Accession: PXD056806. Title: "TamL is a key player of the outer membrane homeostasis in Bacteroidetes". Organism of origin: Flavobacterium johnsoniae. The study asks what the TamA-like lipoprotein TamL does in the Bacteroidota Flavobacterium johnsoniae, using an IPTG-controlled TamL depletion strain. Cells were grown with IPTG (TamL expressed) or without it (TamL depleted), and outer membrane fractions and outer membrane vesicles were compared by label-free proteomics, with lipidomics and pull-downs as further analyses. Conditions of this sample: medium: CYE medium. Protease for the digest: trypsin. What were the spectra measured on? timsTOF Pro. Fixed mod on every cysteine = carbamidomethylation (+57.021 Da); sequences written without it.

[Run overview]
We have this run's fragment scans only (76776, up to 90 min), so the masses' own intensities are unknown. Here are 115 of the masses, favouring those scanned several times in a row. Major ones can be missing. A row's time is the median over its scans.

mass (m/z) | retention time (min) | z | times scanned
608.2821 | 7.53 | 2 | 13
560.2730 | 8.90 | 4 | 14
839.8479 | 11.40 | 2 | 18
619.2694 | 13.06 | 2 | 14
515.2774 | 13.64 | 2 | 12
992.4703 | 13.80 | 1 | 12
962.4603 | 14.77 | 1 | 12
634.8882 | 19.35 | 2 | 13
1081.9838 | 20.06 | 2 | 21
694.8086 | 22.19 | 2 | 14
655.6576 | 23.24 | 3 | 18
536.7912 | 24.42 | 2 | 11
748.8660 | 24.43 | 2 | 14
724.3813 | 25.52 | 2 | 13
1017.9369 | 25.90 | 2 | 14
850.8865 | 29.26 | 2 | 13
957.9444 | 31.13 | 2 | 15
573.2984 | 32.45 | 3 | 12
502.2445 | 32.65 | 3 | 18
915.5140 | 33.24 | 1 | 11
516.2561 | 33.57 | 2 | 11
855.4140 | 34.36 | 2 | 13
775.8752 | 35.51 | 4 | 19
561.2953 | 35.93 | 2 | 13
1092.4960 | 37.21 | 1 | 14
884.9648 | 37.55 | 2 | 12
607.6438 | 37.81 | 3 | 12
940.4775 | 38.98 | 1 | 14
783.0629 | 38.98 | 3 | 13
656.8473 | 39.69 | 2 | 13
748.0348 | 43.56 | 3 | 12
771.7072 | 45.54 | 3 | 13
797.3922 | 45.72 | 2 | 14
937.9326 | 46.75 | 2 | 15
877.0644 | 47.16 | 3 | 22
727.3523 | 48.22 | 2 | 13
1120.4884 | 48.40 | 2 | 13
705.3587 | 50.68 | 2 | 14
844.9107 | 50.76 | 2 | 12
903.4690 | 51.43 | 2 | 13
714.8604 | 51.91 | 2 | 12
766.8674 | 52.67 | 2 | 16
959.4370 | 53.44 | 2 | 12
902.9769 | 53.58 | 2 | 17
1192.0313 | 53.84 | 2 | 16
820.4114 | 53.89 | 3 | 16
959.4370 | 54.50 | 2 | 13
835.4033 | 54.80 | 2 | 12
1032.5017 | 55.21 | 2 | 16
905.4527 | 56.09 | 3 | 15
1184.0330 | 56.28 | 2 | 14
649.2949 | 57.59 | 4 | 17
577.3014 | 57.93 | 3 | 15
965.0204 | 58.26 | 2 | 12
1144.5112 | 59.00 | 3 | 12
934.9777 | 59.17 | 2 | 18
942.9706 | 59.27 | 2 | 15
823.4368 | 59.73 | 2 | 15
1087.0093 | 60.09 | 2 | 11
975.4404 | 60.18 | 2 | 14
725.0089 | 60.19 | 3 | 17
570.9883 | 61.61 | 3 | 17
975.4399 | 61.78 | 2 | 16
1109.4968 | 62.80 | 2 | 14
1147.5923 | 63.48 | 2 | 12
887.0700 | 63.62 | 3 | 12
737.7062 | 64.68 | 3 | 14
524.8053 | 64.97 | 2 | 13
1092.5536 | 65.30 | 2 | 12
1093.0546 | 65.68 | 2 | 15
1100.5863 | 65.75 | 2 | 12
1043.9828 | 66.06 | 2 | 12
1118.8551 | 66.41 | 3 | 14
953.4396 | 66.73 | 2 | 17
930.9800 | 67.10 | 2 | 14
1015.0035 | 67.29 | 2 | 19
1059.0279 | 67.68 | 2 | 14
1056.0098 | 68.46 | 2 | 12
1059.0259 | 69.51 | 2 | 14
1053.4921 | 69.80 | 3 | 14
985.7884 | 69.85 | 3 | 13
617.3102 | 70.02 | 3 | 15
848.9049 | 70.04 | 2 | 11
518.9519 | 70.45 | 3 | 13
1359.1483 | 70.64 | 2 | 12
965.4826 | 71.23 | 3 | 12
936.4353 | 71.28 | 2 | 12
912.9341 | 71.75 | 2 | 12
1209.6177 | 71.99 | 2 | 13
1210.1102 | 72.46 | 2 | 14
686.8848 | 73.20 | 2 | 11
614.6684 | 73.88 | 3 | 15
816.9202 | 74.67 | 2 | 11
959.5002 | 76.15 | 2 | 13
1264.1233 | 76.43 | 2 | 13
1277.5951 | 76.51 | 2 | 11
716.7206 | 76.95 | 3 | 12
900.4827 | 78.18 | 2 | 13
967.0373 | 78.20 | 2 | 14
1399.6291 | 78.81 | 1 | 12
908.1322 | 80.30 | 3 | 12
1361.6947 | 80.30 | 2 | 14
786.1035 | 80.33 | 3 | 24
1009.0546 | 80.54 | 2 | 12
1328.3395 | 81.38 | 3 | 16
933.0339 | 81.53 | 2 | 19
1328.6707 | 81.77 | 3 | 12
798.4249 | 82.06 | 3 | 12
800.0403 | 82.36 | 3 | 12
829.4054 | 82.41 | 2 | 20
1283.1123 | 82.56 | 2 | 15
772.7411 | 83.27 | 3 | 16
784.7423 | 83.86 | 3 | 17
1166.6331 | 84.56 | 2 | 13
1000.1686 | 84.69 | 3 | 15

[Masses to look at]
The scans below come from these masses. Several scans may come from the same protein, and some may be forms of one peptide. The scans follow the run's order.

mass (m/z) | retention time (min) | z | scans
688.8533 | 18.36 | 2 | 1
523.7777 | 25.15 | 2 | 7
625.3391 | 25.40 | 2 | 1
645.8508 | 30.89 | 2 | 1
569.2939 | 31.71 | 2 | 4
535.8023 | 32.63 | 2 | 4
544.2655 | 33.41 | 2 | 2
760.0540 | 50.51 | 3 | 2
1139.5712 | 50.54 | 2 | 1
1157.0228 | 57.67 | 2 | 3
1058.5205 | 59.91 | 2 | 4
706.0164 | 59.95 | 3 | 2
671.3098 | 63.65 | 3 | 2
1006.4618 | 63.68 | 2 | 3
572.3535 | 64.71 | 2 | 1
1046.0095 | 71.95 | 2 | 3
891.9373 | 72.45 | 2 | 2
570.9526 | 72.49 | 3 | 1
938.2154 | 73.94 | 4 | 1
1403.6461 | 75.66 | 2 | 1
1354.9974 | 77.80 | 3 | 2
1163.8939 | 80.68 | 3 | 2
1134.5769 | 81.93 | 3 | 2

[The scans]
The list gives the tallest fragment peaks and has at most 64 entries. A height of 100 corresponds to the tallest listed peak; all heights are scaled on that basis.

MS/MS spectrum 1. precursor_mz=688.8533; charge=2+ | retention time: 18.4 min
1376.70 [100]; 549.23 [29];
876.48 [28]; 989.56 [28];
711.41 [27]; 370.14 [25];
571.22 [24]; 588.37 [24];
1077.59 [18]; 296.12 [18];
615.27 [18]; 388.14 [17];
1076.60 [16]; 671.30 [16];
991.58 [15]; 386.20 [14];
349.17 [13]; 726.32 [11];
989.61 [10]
Peaks accounted for: y3 349.17; y8 876.48; y9 989.56; y10 1076.60; b4 388.14; b6 615.27; b4-H2O 370.14; p 1376.70; ASLN internal 386.20
Likeliest peptide: NDASLNATLKSDK
Confidence: high
From: TonB-linked outer membrane protein, SusC/RagA family (SAMN05444388_10231, A0A1M5IDF3)

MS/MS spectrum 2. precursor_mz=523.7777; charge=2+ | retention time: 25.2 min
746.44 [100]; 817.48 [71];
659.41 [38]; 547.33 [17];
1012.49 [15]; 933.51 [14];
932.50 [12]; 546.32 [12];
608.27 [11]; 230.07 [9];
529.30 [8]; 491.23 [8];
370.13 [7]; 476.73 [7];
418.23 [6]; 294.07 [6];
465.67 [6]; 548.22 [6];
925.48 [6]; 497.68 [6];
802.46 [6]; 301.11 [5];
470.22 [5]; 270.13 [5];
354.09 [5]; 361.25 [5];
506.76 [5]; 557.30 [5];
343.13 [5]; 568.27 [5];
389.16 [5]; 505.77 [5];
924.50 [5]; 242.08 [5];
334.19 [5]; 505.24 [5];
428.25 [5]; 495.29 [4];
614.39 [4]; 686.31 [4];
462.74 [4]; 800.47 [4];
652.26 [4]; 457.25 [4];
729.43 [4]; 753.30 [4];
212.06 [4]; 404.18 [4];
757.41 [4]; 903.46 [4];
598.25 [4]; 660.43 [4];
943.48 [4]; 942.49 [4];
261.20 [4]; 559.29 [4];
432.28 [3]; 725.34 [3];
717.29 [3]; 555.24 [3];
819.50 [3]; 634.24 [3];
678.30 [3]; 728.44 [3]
Compared with scan 1, the neutral mass is about 330.15 Da lighter. Moved by the same mass: scan 1's y8 to 546.32 (y5 here), y9 to 659.41 (y6 here), y10 to 746.44 (y7 here).
Peaks accounted for: y4 432.28; y5 546.32; y6 659.41; y7 746.44; y8 817.48; y9 932.50; b7 686.31; y5-NH3 529.30; b2-H2O 212.06; b6-NH3 598.25
Likeliest peptide: NDASLNATLK
Confidence: very high
From: TonB-linked outer membrane protein, SusC/RagA family (SAMN05444388_10231, A0A1M5IDF3)

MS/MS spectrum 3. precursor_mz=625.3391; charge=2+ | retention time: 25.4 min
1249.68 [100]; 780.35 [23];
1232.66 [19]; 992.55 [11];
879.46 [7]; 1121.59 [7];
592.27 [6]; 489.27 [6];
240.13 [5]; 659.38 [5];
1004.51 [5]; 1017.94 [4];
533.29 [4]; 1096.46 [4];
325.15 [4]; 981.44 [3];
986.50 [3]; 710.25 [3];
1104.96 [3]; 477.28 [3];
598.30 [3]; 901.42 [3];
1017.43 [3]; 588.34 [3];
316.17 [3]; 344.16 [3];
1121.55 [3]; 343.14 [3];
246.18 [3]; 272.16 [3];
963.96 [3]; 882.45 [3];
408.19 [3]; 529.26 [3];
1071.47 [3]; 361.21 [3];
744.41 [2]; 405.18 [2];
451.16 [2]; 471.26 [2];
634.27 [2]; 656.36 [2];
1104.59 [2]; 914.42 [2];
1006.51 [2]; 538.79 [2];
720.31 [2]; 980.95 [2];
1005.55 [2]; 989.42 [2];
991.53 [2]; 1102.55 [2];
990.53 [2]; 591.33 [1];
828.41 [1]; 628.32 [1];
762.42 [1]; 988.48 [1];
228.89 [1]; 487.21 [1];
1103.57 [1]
Peaks accounted for: y2 246.18; y3 361.21; y4 489.27; y5 588.34; y6 659.38; y8 879.46; y9 992.55; y10 1121.59; b9 1004.51; b10 1103.57; y4-H2O 471.26; b2-H2O 240.13; b9-H2O 986.50; p 1249.68
Likeliest peptide: KELGYAVQDVK
Confidence: high
From: TonB-linked outer membrane protein, SusC/RagA family (SAMN05444388_10231, A0A1M5IDF3)

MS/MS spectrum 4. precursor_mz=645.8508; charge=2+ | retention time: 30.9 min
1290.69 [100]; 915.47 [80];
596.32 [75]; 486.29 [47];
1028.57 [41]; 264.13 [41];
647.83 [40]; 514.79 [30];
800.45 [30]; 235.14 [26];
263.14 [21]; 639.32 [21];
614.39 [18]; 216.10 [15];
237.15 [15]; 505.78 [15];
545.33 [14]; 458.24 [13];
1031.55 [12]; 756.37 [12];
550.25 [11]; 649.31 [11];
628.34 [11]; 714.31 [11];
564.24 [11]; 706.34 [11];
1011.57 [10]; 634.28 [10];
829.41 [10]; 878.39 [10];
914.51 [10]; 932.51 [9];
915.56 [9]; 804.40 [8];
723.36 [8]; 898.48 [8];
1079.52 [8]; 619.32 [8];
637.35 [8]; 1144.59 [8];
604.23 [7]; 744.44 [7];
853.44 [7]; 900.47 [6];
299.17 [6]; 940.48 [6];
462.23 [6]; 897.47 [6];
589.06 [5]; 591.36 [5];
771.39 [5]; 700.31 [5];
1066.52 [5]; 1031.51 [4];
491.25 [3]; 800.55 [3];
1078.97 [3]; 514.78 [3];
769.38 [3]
Peaks accounted for: y4 486.29; y5 614.39; y7 800.45; y8 915.47; y8²⁺ 458.24; y9 1028.57; y9²⁺ 514.79; y10²⁺ 596.32; b2 263.14; b4 491.25; b9 1031.51; b10 1144.59; y8-H2O 897.47; y9-H2O²⁺ 505.78; a2 235.14; p-NH3²⁺ 637.35; p 1290.69
Likeliest peptide: VYLN(deam)GEKPEIK
Confidence: very high
From: NADH-quinone oxidoreductase subunit C (nuoC, A0A1M5H5C4)

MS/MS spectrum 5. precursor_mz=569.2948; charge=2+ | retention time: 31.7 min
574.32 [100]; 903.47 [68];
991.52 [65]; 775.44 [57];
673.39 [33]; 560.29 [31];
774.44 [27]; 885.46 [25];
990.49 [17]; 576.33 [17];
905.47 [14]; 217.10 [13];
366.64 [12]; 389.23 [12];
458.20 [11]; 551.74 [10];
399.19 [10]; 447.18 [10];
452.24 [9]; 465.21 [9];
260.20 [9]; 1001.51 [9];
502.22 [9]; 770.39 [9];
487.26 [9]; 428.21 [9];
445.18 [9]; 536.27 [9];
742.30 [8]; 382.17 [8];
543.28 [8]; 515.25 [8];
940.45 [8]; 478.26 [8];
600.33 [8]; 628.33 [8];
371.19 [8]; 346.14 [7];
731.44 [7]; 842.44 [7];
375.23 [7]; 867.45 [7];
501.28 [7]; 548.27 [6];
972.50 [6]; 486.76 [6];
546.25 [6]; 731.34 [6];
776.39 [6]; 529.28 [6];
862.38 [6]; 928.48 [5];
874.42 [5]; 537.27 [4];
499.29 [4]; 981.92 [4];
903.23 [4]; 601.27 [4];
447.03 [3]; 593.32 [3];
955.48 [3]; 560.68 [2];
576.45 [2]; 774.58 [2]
Peaks accounted for: y2 260.20; y3 389.23; y5 574.32; y6 673.39; y7 774.44; y8 903.47; y8²⁺ 452.24; y9 990.49; b4 465.21; y4-H2O 499.29; y8-H2O 885.46; y9-H2O 972.50; y9-H2O²⁺ 486.76; b2-H2O 217.10; b3-H2O 346.14; b4-H2O 447.18; b5-H2O 546.25; b7-H2O 731.34; p-H2O²⁺ 560.29; QEI internal 371.19
Likeliest peptide: FSETVGQEIK
Confidence: very high
From: TonB-linked outer membrane protein, SusC/RagA family (SAMN05444388_10231, A0A1M5IDF3)

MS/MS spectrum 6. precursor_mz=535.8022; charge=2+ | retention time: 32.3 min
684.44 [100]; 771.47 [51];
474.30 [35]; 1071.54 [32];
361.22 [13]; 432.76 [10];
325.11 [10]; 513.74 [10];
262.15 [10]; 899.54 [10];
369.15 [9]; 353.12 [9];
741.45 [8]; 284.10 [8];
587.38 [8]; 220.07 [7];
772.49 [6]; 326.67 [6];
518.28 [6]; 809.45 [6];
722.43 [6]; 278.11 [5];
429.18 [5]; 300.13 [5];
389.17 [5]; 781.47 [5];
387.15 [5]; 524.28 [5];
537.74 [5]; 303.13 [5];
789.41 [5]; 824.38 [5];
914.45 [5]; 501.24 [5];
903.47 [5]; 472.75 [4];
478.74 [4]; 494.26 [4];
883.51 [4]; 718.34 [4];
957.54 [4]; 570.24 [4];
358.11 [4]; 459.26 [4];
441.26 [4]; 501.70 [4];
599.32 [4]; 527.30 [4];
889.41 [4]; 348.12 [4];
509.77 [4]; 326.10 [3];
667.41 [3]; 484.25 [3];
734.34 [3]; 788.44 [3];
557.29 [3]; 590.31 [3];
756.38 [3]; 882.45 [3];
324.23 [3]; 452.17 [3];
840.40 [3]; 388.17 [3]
Peaks accounted for: y2 262.15; y3 361.22; y4 474.30; y5 587.38; y6 684.44; y7 771.47; y8 899.54; b3 300.13; b8 809.45; y6-NH3 667.41; y8-H2O²⁺ 441.26; b4-H2O 369.15; PLL internal 324.23
Likeliest peptide: GNQSPLLVSR
Confidence: very high
From: SusC-like TonB-dependent receptor (Fjoh_4255, A5FC08)

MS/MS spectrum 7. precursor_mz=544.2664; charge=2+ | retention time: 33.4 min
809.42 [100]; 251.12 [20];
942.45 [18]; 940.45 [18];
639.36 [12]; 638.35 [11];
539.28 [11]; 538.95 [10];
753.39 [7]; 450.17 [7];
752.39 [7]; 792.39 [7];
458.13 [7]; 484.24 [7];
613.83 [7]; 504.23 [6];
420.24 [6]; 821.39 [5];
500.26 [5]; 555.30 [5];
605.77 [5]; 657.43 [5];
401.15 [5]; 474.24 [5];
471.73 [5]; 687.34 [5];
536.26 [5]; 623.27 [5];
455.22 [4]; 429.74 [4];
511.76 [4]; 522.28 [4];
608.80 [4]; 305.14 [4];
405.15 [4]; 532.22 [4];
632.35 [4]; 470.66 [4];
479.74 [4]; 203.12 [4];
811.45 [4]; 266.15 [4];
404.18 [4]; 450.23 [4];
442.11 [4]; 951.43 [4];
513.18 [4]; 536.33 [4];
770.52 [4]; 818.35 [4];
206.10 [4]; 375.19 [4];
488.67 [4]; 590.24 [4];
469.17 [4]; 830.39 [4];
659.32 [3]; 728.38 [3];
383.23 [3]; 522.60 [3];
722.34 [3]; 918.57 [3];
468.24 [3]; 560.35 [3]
Peaks accounted for: y4 468.24; y5 539.28; y6 638.35; y7 752.39; y8 809.42; y9 940.45; y4-H2O 450.23; y8-NH3 792.39; b5-NH3 532.22; a2 251.12
Likeliest peptide: FMGNVAGTYK
Confidence: very high
From: TonB-linked outer membrane protein, SusC/RagA family (SAMN05444388_10231, A0A1M5IDF3)

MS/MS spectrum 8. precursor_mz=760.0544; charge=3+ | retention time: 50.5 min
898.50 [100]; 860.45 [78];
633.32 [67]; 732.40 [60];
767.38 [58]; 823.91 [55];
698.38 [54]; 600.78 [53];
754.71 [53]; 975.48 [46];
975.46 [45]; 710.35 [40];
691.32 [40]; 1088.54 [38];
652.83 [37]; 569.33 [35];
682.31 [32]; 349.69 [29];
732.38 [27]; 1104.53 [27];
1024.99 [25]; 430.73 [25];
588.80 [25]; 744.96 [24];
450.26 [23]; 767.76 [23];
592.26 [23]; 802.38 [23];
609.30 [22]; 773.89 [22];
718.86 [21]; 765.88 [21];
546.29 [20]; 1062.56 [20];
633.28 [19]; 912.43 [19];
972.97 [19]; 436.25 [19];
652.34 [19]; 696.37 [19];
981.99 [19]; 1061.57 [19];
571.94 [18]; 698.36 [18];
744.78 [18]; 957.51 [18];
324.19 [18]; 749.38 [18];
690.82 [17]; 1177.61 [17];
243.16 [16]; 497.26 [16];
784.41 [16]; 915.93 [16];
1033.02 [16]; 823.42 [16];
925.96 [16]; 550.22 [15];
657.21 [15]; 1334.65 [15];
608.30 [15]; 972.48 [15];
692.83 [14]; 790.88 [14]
Peaks accounted for: y5 546.29; y6 633.32; y7 732.38; y8 860.45; y8²⁺ 430.73; y9 975.48; y11²⁺ 609.30; y12²⁺ 690.82; y14²⁺ 790.88; y18²⁺ 1033.02; b5 569.33; b6 698.38; b6²⁺ 349.69; b8 898.50; b9 1061.57; b11²⁺ 652.34; b13²⁺ 773.89; b14²⁺ 823.42; y11-NH3²⁺ 600.78; y12-NH3²⁺ 682.31; b16-NH3²⁺ 915.93; b17-NH3²⁺ 972.48; b17-NH3²⁺+i 972.97
Likeliest peptide: NVNKLESIYNQDQVSDIGNK
Confidence: high
From: SusC-like TonB-dependent receptor (Fjoh_4255, A5FC08)

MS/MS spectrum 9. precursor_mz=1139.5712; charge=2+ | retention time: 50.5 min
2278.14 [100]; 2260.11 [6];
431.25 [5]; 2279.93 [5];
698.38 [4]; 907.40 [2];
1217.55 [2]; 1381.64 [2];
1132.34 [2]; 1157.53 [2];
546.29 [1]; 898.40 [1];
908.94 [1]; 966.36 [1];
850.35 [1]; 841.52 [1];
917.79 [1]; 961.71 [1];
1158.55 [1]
Peaks accounted for: y5 546.29; b6 698.38; p 2278.14
Likeliest peptide: NVNKLESIYNQDQVSDIGNK
Confidence: low
From: SusC-like TonB-dependent receptor (Fjoh_4255, A5FC08), if the peptide is right

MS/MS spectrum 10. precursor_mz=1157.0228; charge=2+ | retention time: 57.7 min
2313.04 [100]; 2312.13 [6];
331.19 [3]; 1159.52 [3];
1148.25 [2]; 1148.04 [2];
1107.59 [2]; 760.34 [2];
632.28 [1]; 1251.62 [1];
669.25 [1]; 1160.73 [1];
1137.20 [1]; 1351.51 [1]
Peaks accounted for: y3 331.19; y11 1107.59; y13 1251.62; b5 669.25; p-H2O²⁺ 1148.04; p 2313.04
Likeliest peptide: YDDFQTEYGSGSHGILPDPSK
Confidence: low
From: TonB-linked outer membrane protein, SusC/RagA family (SAMN05444388_10231, A0A1M5IDF3), if the peptide is right

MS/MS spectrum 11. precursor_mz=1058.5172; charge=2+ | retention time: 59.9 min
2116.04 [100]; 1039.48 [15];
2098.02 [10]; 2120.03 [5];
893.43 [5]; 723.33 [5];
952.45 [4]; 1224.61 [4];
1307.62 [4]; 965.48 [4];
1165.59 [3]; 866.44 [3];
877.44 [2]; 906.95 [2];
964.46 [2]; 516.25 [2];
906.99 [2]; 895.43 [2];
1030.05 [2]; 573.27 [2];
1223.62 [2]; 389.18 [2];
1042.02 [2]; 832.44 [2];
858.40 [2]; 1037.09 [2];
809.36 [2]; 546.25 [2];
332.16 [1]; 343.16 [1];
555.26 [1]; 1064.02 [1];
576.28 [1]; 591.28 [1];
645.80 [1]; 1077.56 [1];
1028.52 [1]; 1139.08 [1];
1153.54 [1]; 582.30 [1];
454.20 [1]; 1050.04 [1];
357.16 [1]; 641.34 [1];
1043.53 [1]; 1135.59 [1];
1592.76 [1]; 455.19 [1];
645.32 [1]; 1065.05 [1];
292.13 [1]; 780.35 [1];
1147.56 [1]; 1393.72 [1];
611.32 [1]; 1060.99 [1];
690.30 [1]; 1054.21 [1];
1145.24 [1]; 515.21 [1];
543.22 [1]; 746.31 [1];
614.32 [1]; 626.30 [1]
Peaks accounted for: y8 895.43; y9 952.45; y10 1039.48; y12 1223.62; y14 1393.72; b7 723.33; b8 780.35; b9 893.43; b10 964.46; b11 1077.56; b4-H2O 389.18; b6-H2O 591.28; b12-NH3 1147.56; p 2116.04
Likeliest peptide: TGFTTTNGIALSGGSENAYVR
Confidence: high
From: TonB-linked outer membrane protein, SusC/RagA family (SAMN05444388_10231, A0A1M5IDF3)

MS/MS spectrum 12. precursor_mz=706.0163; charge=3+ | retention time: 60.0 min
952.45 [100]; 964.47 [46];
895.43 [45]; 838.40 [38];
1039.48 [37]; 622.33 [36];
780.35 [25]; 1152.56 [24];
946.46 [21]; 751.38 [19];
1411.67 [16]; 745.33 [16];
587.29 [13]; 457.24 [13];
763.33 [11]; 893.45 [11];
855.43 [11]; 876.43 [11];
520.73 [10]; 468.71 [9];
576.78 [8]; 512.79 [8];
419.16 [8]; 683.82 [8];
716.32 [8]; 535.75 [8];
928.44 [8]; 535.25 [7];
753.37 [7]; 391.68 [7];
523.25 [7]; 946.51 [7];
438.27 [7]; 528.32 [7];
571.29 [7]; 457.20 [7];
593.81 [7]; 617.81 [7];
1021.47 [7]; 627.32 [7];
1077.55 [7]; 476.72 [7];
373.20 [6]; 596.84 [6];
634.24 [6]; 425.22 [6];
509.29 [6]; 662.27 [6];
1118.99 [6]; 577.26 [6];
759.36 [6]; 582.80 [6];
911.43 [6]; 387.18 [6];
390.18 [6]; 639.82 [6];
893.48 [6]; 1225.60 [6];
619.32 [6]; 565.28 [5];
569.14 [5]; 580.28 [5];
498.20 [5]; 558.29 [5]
Same neutral mass as scan 11, in a different charge state and at about the same time. The peaks in common include that scan's b8, b9, b10, b11, y8, y9 and y10.
Peaks accounted for: y5 622.33; y6 751.38; y7 838.40; y8 895.43; y9 952.45; y9²⁺ 476.72; y10 1039.48; y11 1152.56; y11²⁺ 576.78; y17²⁺ 855.43; b8 780.35; b9 893.45; b10 964.47; b11 1077.55; y10-H2O 1021.47; b8-NH3 763.33; b10-H2O 946.46
Likeliest peptide: TGFTTTNGIALSGGSENAYVR
Confidence: very high
From: TonB-linked outer membrane protein, SusC/RagA family (SAMN05444388_10231, A0A1M5IDF3)

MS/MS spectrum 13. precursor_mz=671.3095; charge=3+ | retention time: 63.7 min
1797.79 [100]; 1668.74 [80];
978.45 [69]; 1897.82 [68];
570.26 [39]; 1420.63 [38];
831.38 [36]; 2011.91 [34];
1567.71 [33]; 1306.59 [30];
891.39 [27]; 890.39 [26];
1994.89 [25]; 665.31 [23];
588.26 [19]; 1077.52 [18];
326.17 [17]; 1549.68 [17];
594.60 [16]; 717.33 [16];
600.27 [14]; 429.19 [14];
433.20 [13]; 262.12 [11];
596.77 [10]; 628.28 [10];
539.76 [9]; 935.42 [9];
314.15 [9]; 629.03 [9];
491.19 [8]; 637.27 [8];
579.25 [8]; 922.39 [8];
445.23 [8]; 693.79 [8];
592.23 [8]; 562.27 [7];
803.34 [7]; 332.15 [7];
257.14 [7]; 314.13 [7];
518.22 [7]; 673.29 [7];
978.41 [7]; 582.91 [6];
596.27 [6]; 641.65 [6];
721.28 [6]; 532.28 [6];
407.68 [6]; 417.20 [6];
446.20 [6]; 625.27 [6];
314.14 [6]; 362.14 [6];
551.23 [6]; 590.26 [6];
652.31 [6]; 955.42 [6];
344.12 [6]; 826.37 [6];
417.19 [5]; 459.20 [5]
Peaks accounted for: y3 433.20; y4 570.26; y5 717.33; y6 831.38; y7 978.45; y8 1077.52; y9²⁺ 596.77; y10 1306.59; y11 1420.63; y12 1567.71; y13 1668.74; y14 1797.79; b4 445.23; b8 935.42; y6-NH3²⁺ 407.68; y9-NH3²⁺ 588.26; y12-H2O 1549.68; y13-NH3²⁺ 826.37; y14-H2O²⁺ 890.39; b3-H2O 326.17; b7-NH3 803.34; p-H2O³⁺ 665.31; p 2011.91; TET-H2O internal 314.14; TET internal 332.15; FNND internal 491.19
Likeliest peptide: LTETFNNDVFNFHEER
Confidence: very high
From: NADH-quinone oxidoreductase subunit C (nuoC, A0A1M5H5C4)

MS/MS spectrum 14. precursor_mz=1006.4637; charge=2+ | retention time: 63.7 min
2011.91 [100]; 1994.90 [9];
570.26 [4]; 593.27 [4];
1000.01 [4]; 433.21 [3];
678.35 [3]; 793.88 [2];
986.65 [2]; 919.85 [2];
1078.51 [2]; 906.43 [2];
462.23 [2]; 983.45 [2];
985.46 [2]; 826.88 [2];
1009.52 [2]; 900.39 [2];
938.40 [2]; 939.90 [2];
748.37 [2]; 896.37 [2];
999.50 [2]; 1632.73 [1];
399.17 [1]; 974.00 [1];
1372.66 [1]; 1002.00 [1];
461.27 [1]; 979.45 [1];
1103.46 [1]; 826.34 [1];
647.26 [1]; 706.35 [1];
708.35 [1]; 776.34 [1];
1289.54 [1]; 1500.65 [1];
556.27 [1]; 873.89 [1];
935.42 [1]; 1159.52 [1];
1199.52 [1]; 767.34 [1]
The same neutral mass as scan 13, in a different charge state and at about the same time. Shared peaks include scan 13's b8, y3 and y4.
Peaks accounted for: y3 433.21; y4 570.26; b6 706.35; b8 935.42; y10-NH3 1289.54; a6 678.35; p 2011.91
Likeliest peptide: LTETFNNDVFNFHEER
Confidence: high
From: NADH-quinone oxidoreductase subunit C (nuoC, A0A1M5H5C4)

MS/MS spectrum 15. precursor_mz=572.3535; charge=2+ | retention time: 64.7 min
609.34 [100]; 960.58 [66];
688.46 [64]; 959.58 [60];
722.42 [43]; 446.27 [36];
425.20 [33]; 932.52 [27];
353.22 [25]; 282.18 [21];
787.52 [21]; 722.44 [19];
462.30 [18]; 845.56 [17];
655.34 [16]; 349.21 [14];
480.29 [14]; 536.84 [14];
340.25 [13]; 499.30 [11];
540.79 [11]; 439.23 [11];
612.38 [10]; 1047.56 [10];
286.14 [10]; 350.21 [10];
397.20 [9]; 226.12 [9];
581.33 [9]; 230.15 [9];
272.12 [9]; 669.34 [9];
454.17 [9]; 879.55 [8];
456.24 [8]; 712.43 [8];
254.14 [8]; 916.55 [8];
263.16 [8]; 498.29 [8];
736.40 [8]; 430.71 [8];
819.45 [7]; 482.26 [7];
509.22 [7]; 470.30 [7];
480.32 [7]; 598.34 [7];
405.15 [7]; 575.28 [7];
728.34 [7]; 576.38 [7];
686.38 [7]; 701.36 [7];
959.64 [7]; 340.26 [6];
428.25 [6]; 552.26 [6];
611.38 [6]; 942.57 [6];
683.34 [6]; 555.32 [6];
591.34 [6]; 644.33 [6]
Peaks accounted for: y3 349.21; y4 462.30; y6 688.46; y7 787.52; y9 959.58; y9²⁺ 480.29; y10²⁺ 536.84; b5 456.24; y2-H2O 230.15; a5 428.25; N(deam)GV internal 272.12; LN(deam)G internal 286.14; y9+i 960.58
Likeliest peptide: ALN(deam)GVILITTK
Confidence: very high
From: TonB-linked outer membrane protein, SusC/RagA family (SAMN05444388_10231, A0A1M5IDF3)

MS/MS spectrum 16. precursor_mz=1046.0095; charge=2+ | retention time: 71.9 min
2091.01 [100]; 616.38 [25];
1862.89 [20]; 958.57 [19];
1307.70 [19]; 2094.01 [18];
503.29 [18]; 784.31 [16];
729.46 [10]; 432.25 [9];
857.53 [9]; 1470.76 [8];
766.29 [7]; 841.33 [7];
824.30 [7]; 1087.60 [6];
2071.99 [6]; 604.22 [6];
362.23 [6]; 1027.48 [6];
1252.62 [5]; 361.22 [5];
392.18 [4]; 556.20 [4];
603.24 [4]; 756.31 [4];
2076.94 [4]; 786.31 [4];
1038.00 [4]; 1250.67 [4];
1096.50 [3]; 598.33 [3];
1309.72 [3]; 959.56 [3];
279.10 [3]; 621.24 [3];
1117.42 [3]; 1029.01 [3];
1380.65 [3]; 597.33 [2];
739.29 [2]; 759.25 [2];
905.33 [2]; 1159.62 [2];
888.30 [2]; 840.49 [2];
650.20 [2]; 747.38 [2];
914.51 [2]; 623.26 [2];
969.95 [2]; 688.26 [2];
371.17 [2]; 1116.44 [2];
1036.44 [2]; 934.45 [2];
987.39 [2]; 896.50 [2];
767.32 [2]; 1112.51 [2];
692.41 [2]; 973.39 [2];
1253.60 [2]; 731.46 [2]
Peaks accounted for: y3 361.22; y4 432.25; y5 503.29; y6 616.38; y7 729.46; y8 857.53; y9 958.57; y10 1087.60; y11 1250.67; y12 1307.70; y13 1470.76; y16 1862.89; b3 392.18; b5 621.24; b6 784.31; b7 841.33; y8-NH3 840.49; b5-H2O 603.24; b5-NH3 604.22; b7-NH3 824.30; p 2091.01; YDNY internal 556.20
Likeliest peptide: EVYDNYGYETQILAASVR
Confidence: very high
From: Probable transaldolase (tal, A0A1M5ICD8)

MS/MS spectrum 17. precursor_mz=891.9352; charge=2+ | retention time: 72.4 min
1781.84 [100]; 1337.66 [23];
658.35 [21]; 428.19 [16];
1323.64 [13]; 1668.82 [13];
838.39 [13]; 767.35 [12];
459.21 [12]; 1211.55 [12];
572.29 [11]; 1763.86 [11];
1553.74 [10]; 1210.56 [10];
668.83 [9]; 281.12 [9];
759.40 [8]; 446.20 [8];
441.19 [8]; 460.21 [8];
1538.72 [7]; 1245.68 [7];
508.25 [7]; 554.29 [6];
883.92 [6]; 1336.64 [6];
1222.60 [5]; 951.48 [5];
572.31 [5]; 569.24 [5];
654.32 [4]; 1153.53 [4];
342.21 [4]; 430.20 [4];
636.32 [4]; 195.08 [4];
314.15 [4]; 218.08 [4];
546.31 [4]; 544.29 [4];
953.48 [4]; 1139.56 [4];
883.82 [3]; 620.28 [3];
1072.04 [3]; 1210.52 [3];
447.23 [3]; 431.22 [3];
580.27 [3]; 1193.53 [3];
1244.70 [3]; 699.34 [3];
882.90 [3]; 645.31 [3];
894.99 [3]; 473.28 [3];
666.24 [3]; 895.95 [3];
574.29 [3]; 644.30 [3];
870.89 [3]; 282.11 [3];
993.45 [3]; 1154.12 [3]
Peaks accounted for: y4 508.25; y5 636.32; y6 767.35; y7 838.39; y8 951.48; y10 1153.53; y11 1210.56; y12 1323.64; y14 1553.74; b4 459.21; b5 572.29; y11-NH3 1193.53; b4-H2O 441.19; b5-H2O 554.29; p 1781.84
Likeliest peptide: LDTQ(deam)LGSDLAMQDAFR selected as M+1
Confidence: high
From: a variant or close relative of SusC-like TonB-dependent receptor (Fjoh_4255, A5FC08)

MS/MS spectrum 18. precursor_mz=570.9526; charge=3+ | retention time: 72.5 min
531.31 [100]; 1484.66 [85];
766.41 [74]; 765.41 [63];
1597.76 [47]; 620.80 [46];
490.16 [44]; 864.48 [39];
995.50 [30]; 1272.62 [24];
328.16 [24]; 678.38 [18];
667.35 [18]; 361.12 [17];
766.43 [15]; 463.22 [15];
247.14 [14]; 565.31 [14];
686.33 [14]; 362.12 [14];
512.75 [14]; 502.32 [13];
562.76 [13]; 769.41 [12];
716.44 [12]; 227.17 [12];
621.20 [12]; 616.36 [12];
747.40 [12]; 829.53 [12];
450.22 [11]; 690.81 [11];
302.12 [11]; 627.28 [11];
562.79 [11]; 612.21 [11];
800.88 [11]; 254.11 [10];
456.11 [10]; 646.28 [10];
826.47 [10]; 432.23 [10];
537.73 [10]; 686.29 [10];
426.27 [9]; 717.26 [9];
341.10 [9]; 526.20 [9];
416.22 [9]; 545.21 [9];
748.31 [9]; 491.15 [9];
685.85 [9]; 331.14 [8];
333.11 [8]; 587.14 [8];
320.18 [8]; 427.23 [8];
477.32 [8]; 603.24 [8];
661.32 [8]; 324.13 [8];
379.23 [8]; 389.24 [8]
Peaks accounted for: y4 531.31; y5 678.38; y6 765.41; y7 864.48; y8 995.50; y9²⁺ 562.79; y12 1484.66; y13 1597.76; b2 227.17; y6-H2O 747.40; NMD internal 361.12; NMDE internal 490.16
Likeliest peptide: ILNMDEMVSFPMRK
Confidence: very high
From: NADH-quinone oxidoreductase subunit C (nuoC, A0A1M5H5C4)

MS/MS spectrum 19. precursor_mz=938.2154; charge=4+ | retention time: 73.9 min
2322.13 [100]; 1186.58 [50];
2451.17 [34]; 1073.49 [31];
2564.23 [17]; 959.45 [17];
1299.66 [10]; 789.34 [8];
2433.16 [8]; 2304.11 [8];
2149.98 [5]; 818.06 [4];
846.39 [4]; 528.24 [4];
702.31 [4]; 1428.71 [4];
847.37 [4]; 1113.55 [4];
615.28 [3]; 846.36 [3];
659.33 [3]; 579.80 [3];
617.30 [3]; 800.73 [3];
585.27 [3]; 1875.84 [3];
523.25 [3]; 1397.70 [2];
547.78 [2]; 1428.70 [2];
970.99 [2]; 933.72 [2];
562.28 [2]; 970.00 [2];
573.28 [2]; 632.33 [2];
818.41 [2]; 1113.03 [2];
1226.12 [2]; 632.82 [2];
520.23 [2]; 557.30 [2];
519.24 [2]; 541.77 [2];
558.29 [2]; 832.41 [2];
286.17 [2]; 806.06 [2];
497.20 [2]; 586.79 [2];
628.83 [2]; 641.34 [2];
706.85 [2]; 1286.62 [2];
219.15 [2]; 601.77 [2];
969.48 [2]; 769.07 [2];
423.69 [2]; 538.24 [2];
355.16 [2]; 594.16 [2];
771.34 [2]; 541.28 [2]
Peaks accounted for: y17²⁺ 969.48; y20²⁺ 1113.03; y21 2322.13; y22 2451.17; y23 2564.23; b4 528.24; b5 615.28; b6 702.31; b7 789.34; b8 846.36; b8²⁺ 423.69; b9 959.45; b10 1073.49; b11 1186.58; b12 1299.66; b13 1428.71; y5-H2O 557.30; y5-NH3 558.29; y10-NH3²⁺ 547.78; y21-H2O 2304.11; y22-H2O 2433.16; b7-H2O 771.34; b11-NH3²⁺ 585.27; b12-H2O²⁺ 641.34; p-H2O⁴⁺ 933.72
Likeliest peptide: RQENSSSGINIIEPGTEYISNFTTHTINAPTETK
Confidence: high
From: TonB-linked outer membrane protein, SusC/RagA family (SAMN05444388_10231, A0A1M5IDF3)

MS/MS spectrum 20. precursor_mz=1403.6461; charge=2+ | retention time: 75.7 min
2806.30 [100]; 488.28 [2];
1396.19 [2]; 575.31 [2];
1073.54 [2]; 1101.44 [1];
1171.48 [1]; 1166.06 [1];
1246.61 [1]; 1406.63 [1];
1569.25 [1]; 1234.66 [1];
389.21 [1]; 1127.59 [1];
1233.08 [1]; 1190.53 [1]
Peaks accounted for: y4 389.21; y5 488.28; y6 575.31; y10 1127.59; b10-NH3 1101.44; p 2806.30
Likeliest peptide: EDTSDQTLDLASSATSGYEFLSVNAGK
Confidence: low
From: TonB-linked outer membrane protein, SusC/RagA family (SAMN05444388_10231, A0A1M5IDF3), if the peptide is right

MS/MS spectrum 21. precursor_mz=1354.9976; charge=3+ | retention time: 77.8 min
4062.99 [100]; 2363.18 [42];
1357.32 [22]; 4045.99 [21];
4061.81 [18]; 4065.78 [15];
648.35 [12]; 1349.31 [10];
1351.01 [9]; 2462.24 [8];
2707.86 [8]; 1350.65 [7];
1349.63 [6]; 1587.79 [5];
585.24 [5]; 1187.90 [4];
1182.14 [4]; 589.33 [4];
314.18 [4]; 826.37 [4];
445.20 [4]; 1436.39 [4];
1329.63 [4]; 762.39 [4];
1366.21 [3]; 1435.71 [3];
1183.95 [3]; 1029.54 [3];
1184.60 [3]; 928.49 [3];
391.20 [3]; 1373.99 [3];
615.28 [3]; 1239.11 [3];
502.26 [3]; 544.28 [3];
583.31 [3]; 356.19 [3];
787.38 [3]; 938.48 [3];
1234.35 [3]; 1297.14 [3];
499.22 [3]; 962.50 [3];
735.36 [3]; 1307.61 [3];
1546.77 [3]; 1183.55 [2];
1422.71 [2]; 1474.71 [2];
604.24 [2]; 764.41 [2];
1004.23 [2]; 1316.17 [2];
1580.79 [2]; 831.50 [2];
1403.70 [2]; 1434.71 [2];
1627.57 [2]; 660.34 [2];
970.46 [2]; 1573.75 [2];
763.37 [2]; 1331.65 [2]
Peaks accounted for: y5 648.35; y6 762.39; y23 2363.18; y24 2462.24; b7 615.28; b9 826.37; y18-H2O²⁺ 928.49; y25-NH3²⁺ 1316.17; b12-NH3 1183.55; p-NH3³⁺ 1349.31; p 4062.99; NIQ internal 356.19; AGYV internal 391.20
Likeliest peptide: AQAAASDPNFNIQSWVPTAGYVANGVVNTGTAQNPNYVR
Confidence: low
From: TonB-linked outer membrane protein, SusC/RagA family (SAMN05444388_10231, A0A1M5IDF3), if the peptide is right

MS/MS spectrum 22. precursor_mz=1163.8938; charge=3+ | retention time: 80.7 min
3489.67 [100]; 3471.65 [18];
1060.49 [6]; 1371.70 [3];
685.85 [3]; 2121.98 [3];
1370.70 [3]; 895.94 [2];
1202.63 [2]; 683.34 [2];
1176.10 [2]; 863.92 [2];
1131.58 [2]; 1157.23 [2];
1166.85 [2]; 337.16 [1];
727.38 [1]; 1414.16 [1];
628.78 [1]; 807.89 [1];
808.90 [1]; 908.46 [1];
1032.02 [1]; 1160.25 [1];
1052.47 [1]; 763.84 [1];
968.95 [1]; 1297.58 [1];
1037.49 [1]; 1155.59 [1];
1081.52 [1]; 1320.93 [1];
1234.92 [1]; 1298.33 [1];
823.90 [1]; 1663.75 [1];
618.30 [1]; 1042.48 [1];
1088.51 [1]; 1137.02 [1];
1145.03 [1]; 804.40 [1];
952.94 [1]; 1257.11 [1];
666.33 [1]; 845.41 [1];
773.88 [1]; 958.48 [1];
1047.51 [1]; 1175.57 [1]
Peaks accounted for: y7 845.41; y8 958.48; y10 1202.63; y12 1370.70; y12²⁺ 685.85; y19²⁺ 1081.52; b6 683.34; b8 908.46; b16²⁺ 952.94; b18²⁺ 1060.49; y9-NH3 1088.51; y13-H2O²⁺ 727.38; b13-NH3²⁺ 763.84; b29-NH3²⁺ 1663.75; p 3489.67; y12+i 1371.70
Likeliest peptide: NEKPVDPQAYWTNVFDNTPAPFIYDASYVK
Confidence: high
From: TonB-linked outer membrane protein, SusC/RagA family (SAMN05444388_10231, A0A1M5IDF3)

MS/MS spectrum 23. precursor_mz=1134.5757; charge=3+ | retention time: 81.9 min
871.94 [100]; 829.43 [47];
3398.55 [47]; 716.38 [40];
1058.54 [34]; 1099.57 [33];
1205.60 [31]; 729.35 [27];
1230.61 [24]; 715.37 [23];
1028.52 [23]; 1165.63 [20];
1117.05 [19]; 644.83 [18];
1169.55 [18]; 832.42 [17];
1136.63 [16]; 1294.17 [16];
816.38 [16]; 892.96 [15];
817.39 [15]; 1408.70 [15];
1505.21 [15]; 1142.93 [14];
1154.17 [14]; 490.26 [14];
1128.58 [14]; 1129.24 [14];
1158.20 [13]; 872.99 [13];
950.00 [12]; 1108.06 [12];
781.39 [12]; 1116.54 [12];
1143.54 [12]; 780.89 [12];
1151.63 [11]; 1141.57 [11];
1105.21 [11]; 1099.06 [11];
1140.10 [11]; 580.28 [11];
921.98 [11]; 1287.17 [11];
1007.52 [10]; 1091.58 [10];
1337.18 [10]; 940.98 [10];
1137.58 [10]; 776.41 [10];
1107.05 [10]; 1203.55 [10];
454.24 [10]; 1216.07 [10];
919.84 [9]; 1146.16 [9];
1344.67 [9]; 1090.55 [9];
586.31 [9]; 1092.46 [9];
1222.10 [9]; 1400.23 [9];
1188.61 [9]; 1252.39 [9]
Peaks accounted for: y4 490.26; y6 715.37; y7 829.43; y15²⁺ 871.94; y17²⁺ 950.00; y18²⁺ 1007.52; y26²⁺ 1408.70; b8 729.35; b9 816.38; y17-H2O²⁺ 940.98; p-NH3³⁺ 1128.58
Likeliest peptide: GNNSLVGSSPLYVVDGVPVDNIDFLNPQDISR selected as M+1
Confidence: very low
From: SusC-like TonB-dependent receptor (Fjoh_4255, A5FC08), if the peptide is right

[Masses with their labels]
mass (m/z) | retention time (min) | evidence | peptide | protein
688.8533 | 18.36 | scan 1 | NDASLNATLKSDK | TonB-linked outer membrane protein, SusC/RagA family (A0A1M5IDF3)
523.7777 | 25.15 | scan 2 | NDASLNATLK | TonB-linked outer membrane protein, SusC/RagA family (A0A1M5IDF3)
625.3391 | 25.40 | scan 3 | KELGYAVQDVK | TonB-linked outer membrane protein, SusC/RagA family (A0A1M5IDF3)
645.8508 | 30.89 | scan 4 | VYLN(deam)GEKPEIK | nuoC
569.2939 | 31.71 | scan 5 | FSETVGQEIK | TonB-linked outer membrane protein, SusC/RagA family (A0A1M5IDF3)
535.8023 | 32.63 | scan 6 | GNQSPLLVSR | SusC-like TonB-dependent receptor (A5FC08)
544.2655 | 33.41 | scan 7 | FMGNVAGTYK | TonB-linked outer membrane protein, SusC/RagA family (A0A1M5IDF3)
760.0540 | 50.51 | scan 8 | NVNKLESIYNQDQVSDIGNK | SusC-like TonB-dependent receptor (A5FC08)
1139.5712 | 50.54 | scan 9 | NVNKLESIYNQDQVSDIGNK (uncertain) | SusC-like TonB-dependent receptor (A5FC08), if the peptide is right
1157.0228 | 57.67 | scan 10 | YDDFQTEYGSGSHGILPDPSK (uncertain) | TonB-linked outer membrane protein, SusC/RagA family (A0A1M5IDF3), if the peptide is right
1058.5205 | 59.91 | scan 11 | TGFTTTNGIALSGGSENAYVR | TonB-linked outer membrane protein, SusC/RagA family (A0A1M5IDF3)
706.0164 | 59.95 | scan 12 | TGFTTTNGIALSGGSENAYVR | TonB-linked outer membrane protein, SusC/RagA family (A0A1M5IDF3)
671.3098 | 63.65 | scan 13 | LTETFNNDVFNFHEER | nuoC
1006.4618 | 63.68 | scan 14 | LTETFNNDVFNFHEER | nuoC
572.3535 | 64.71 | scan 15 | ALN(deam)GVILITTK | TonB-linked outer membrane protein, SusC/RagA family (A0A1M5IDF3)
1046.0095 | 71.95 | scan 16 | EVYDNYGYETQILAASVR | tal
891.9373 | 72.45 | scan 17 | LDTQ(deam)LGSDLAMQDAFR selected as M+1 | a variant or close relative of SusC-like TonB-dependent receptor (A5FC08)
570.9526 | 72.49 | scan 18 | ILNMDEMVSFPMRK | nuoC
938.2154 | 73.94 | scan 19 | RQENSSSGINIIEPGTEYISNFTTHTINAPTETK | TonB-linked outer membrane protein, SusC/RagA family (A0A1M5IDF3)
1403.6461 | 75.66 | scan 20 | EDTSDQTLDLASSATSGYEFLSVNAGK (uncertain) | TonB-linked outer membrane protein, SusC/RagA family (A0A1M5IDF3), if the peptide is right
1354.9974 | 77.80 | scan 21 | AQAAASDPNFNIQSWVPTAGYVANGVVNTGTAQNPNYVR (uncertain) | TonB-linked outer membrane protein, SusC/RagA family (A0A1M5IDF3), if the peptide is right
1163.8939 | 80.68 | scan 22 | NEKPVDPQAYWTNVFDNTPAPFIYDASYVK | TonB-linked outer membrane protein, SusC/RagA family (A0A1M5IDF3)
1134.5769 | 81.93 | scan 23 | GNNSLVGSSPLYVVDGVPVDNIDFLNPQDISR selected as M+1 (only a guess) | SusC-like TonB-dependent receptor (A5FC08), if the peptide is right

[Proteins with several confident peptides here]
- Scans 1, 2, 3, 5, 7, 11, 12, 15, 19 and 22: 9 peptides of TonB-linked outer membrane protein, SusC/RagA family (SAMN05444388_10231, A0A1M5IDF3). These scans cover residues 110-120, 233-243, 304-313, 335-355, 375-387, 469-478, 558-591 and 954-983 of its 1058 residues. Scans 10, 20 and 21 may belong here too.
- Scans 4, 13, 14 and 18: 3 peptides of NADH-quinone oxidoreductase subunit C (nuoC, A0A1M5H5C4). These scans cover residues 12-27, 93-103 and 136-149 of its 173 residues.
- Scans 6, 8 and 17: 3 peptides of SusC-like TonB-dependent receptor (Fjoh_4255, A5FC08) or of its close relatives. Scans 9 and 23 may belong here too.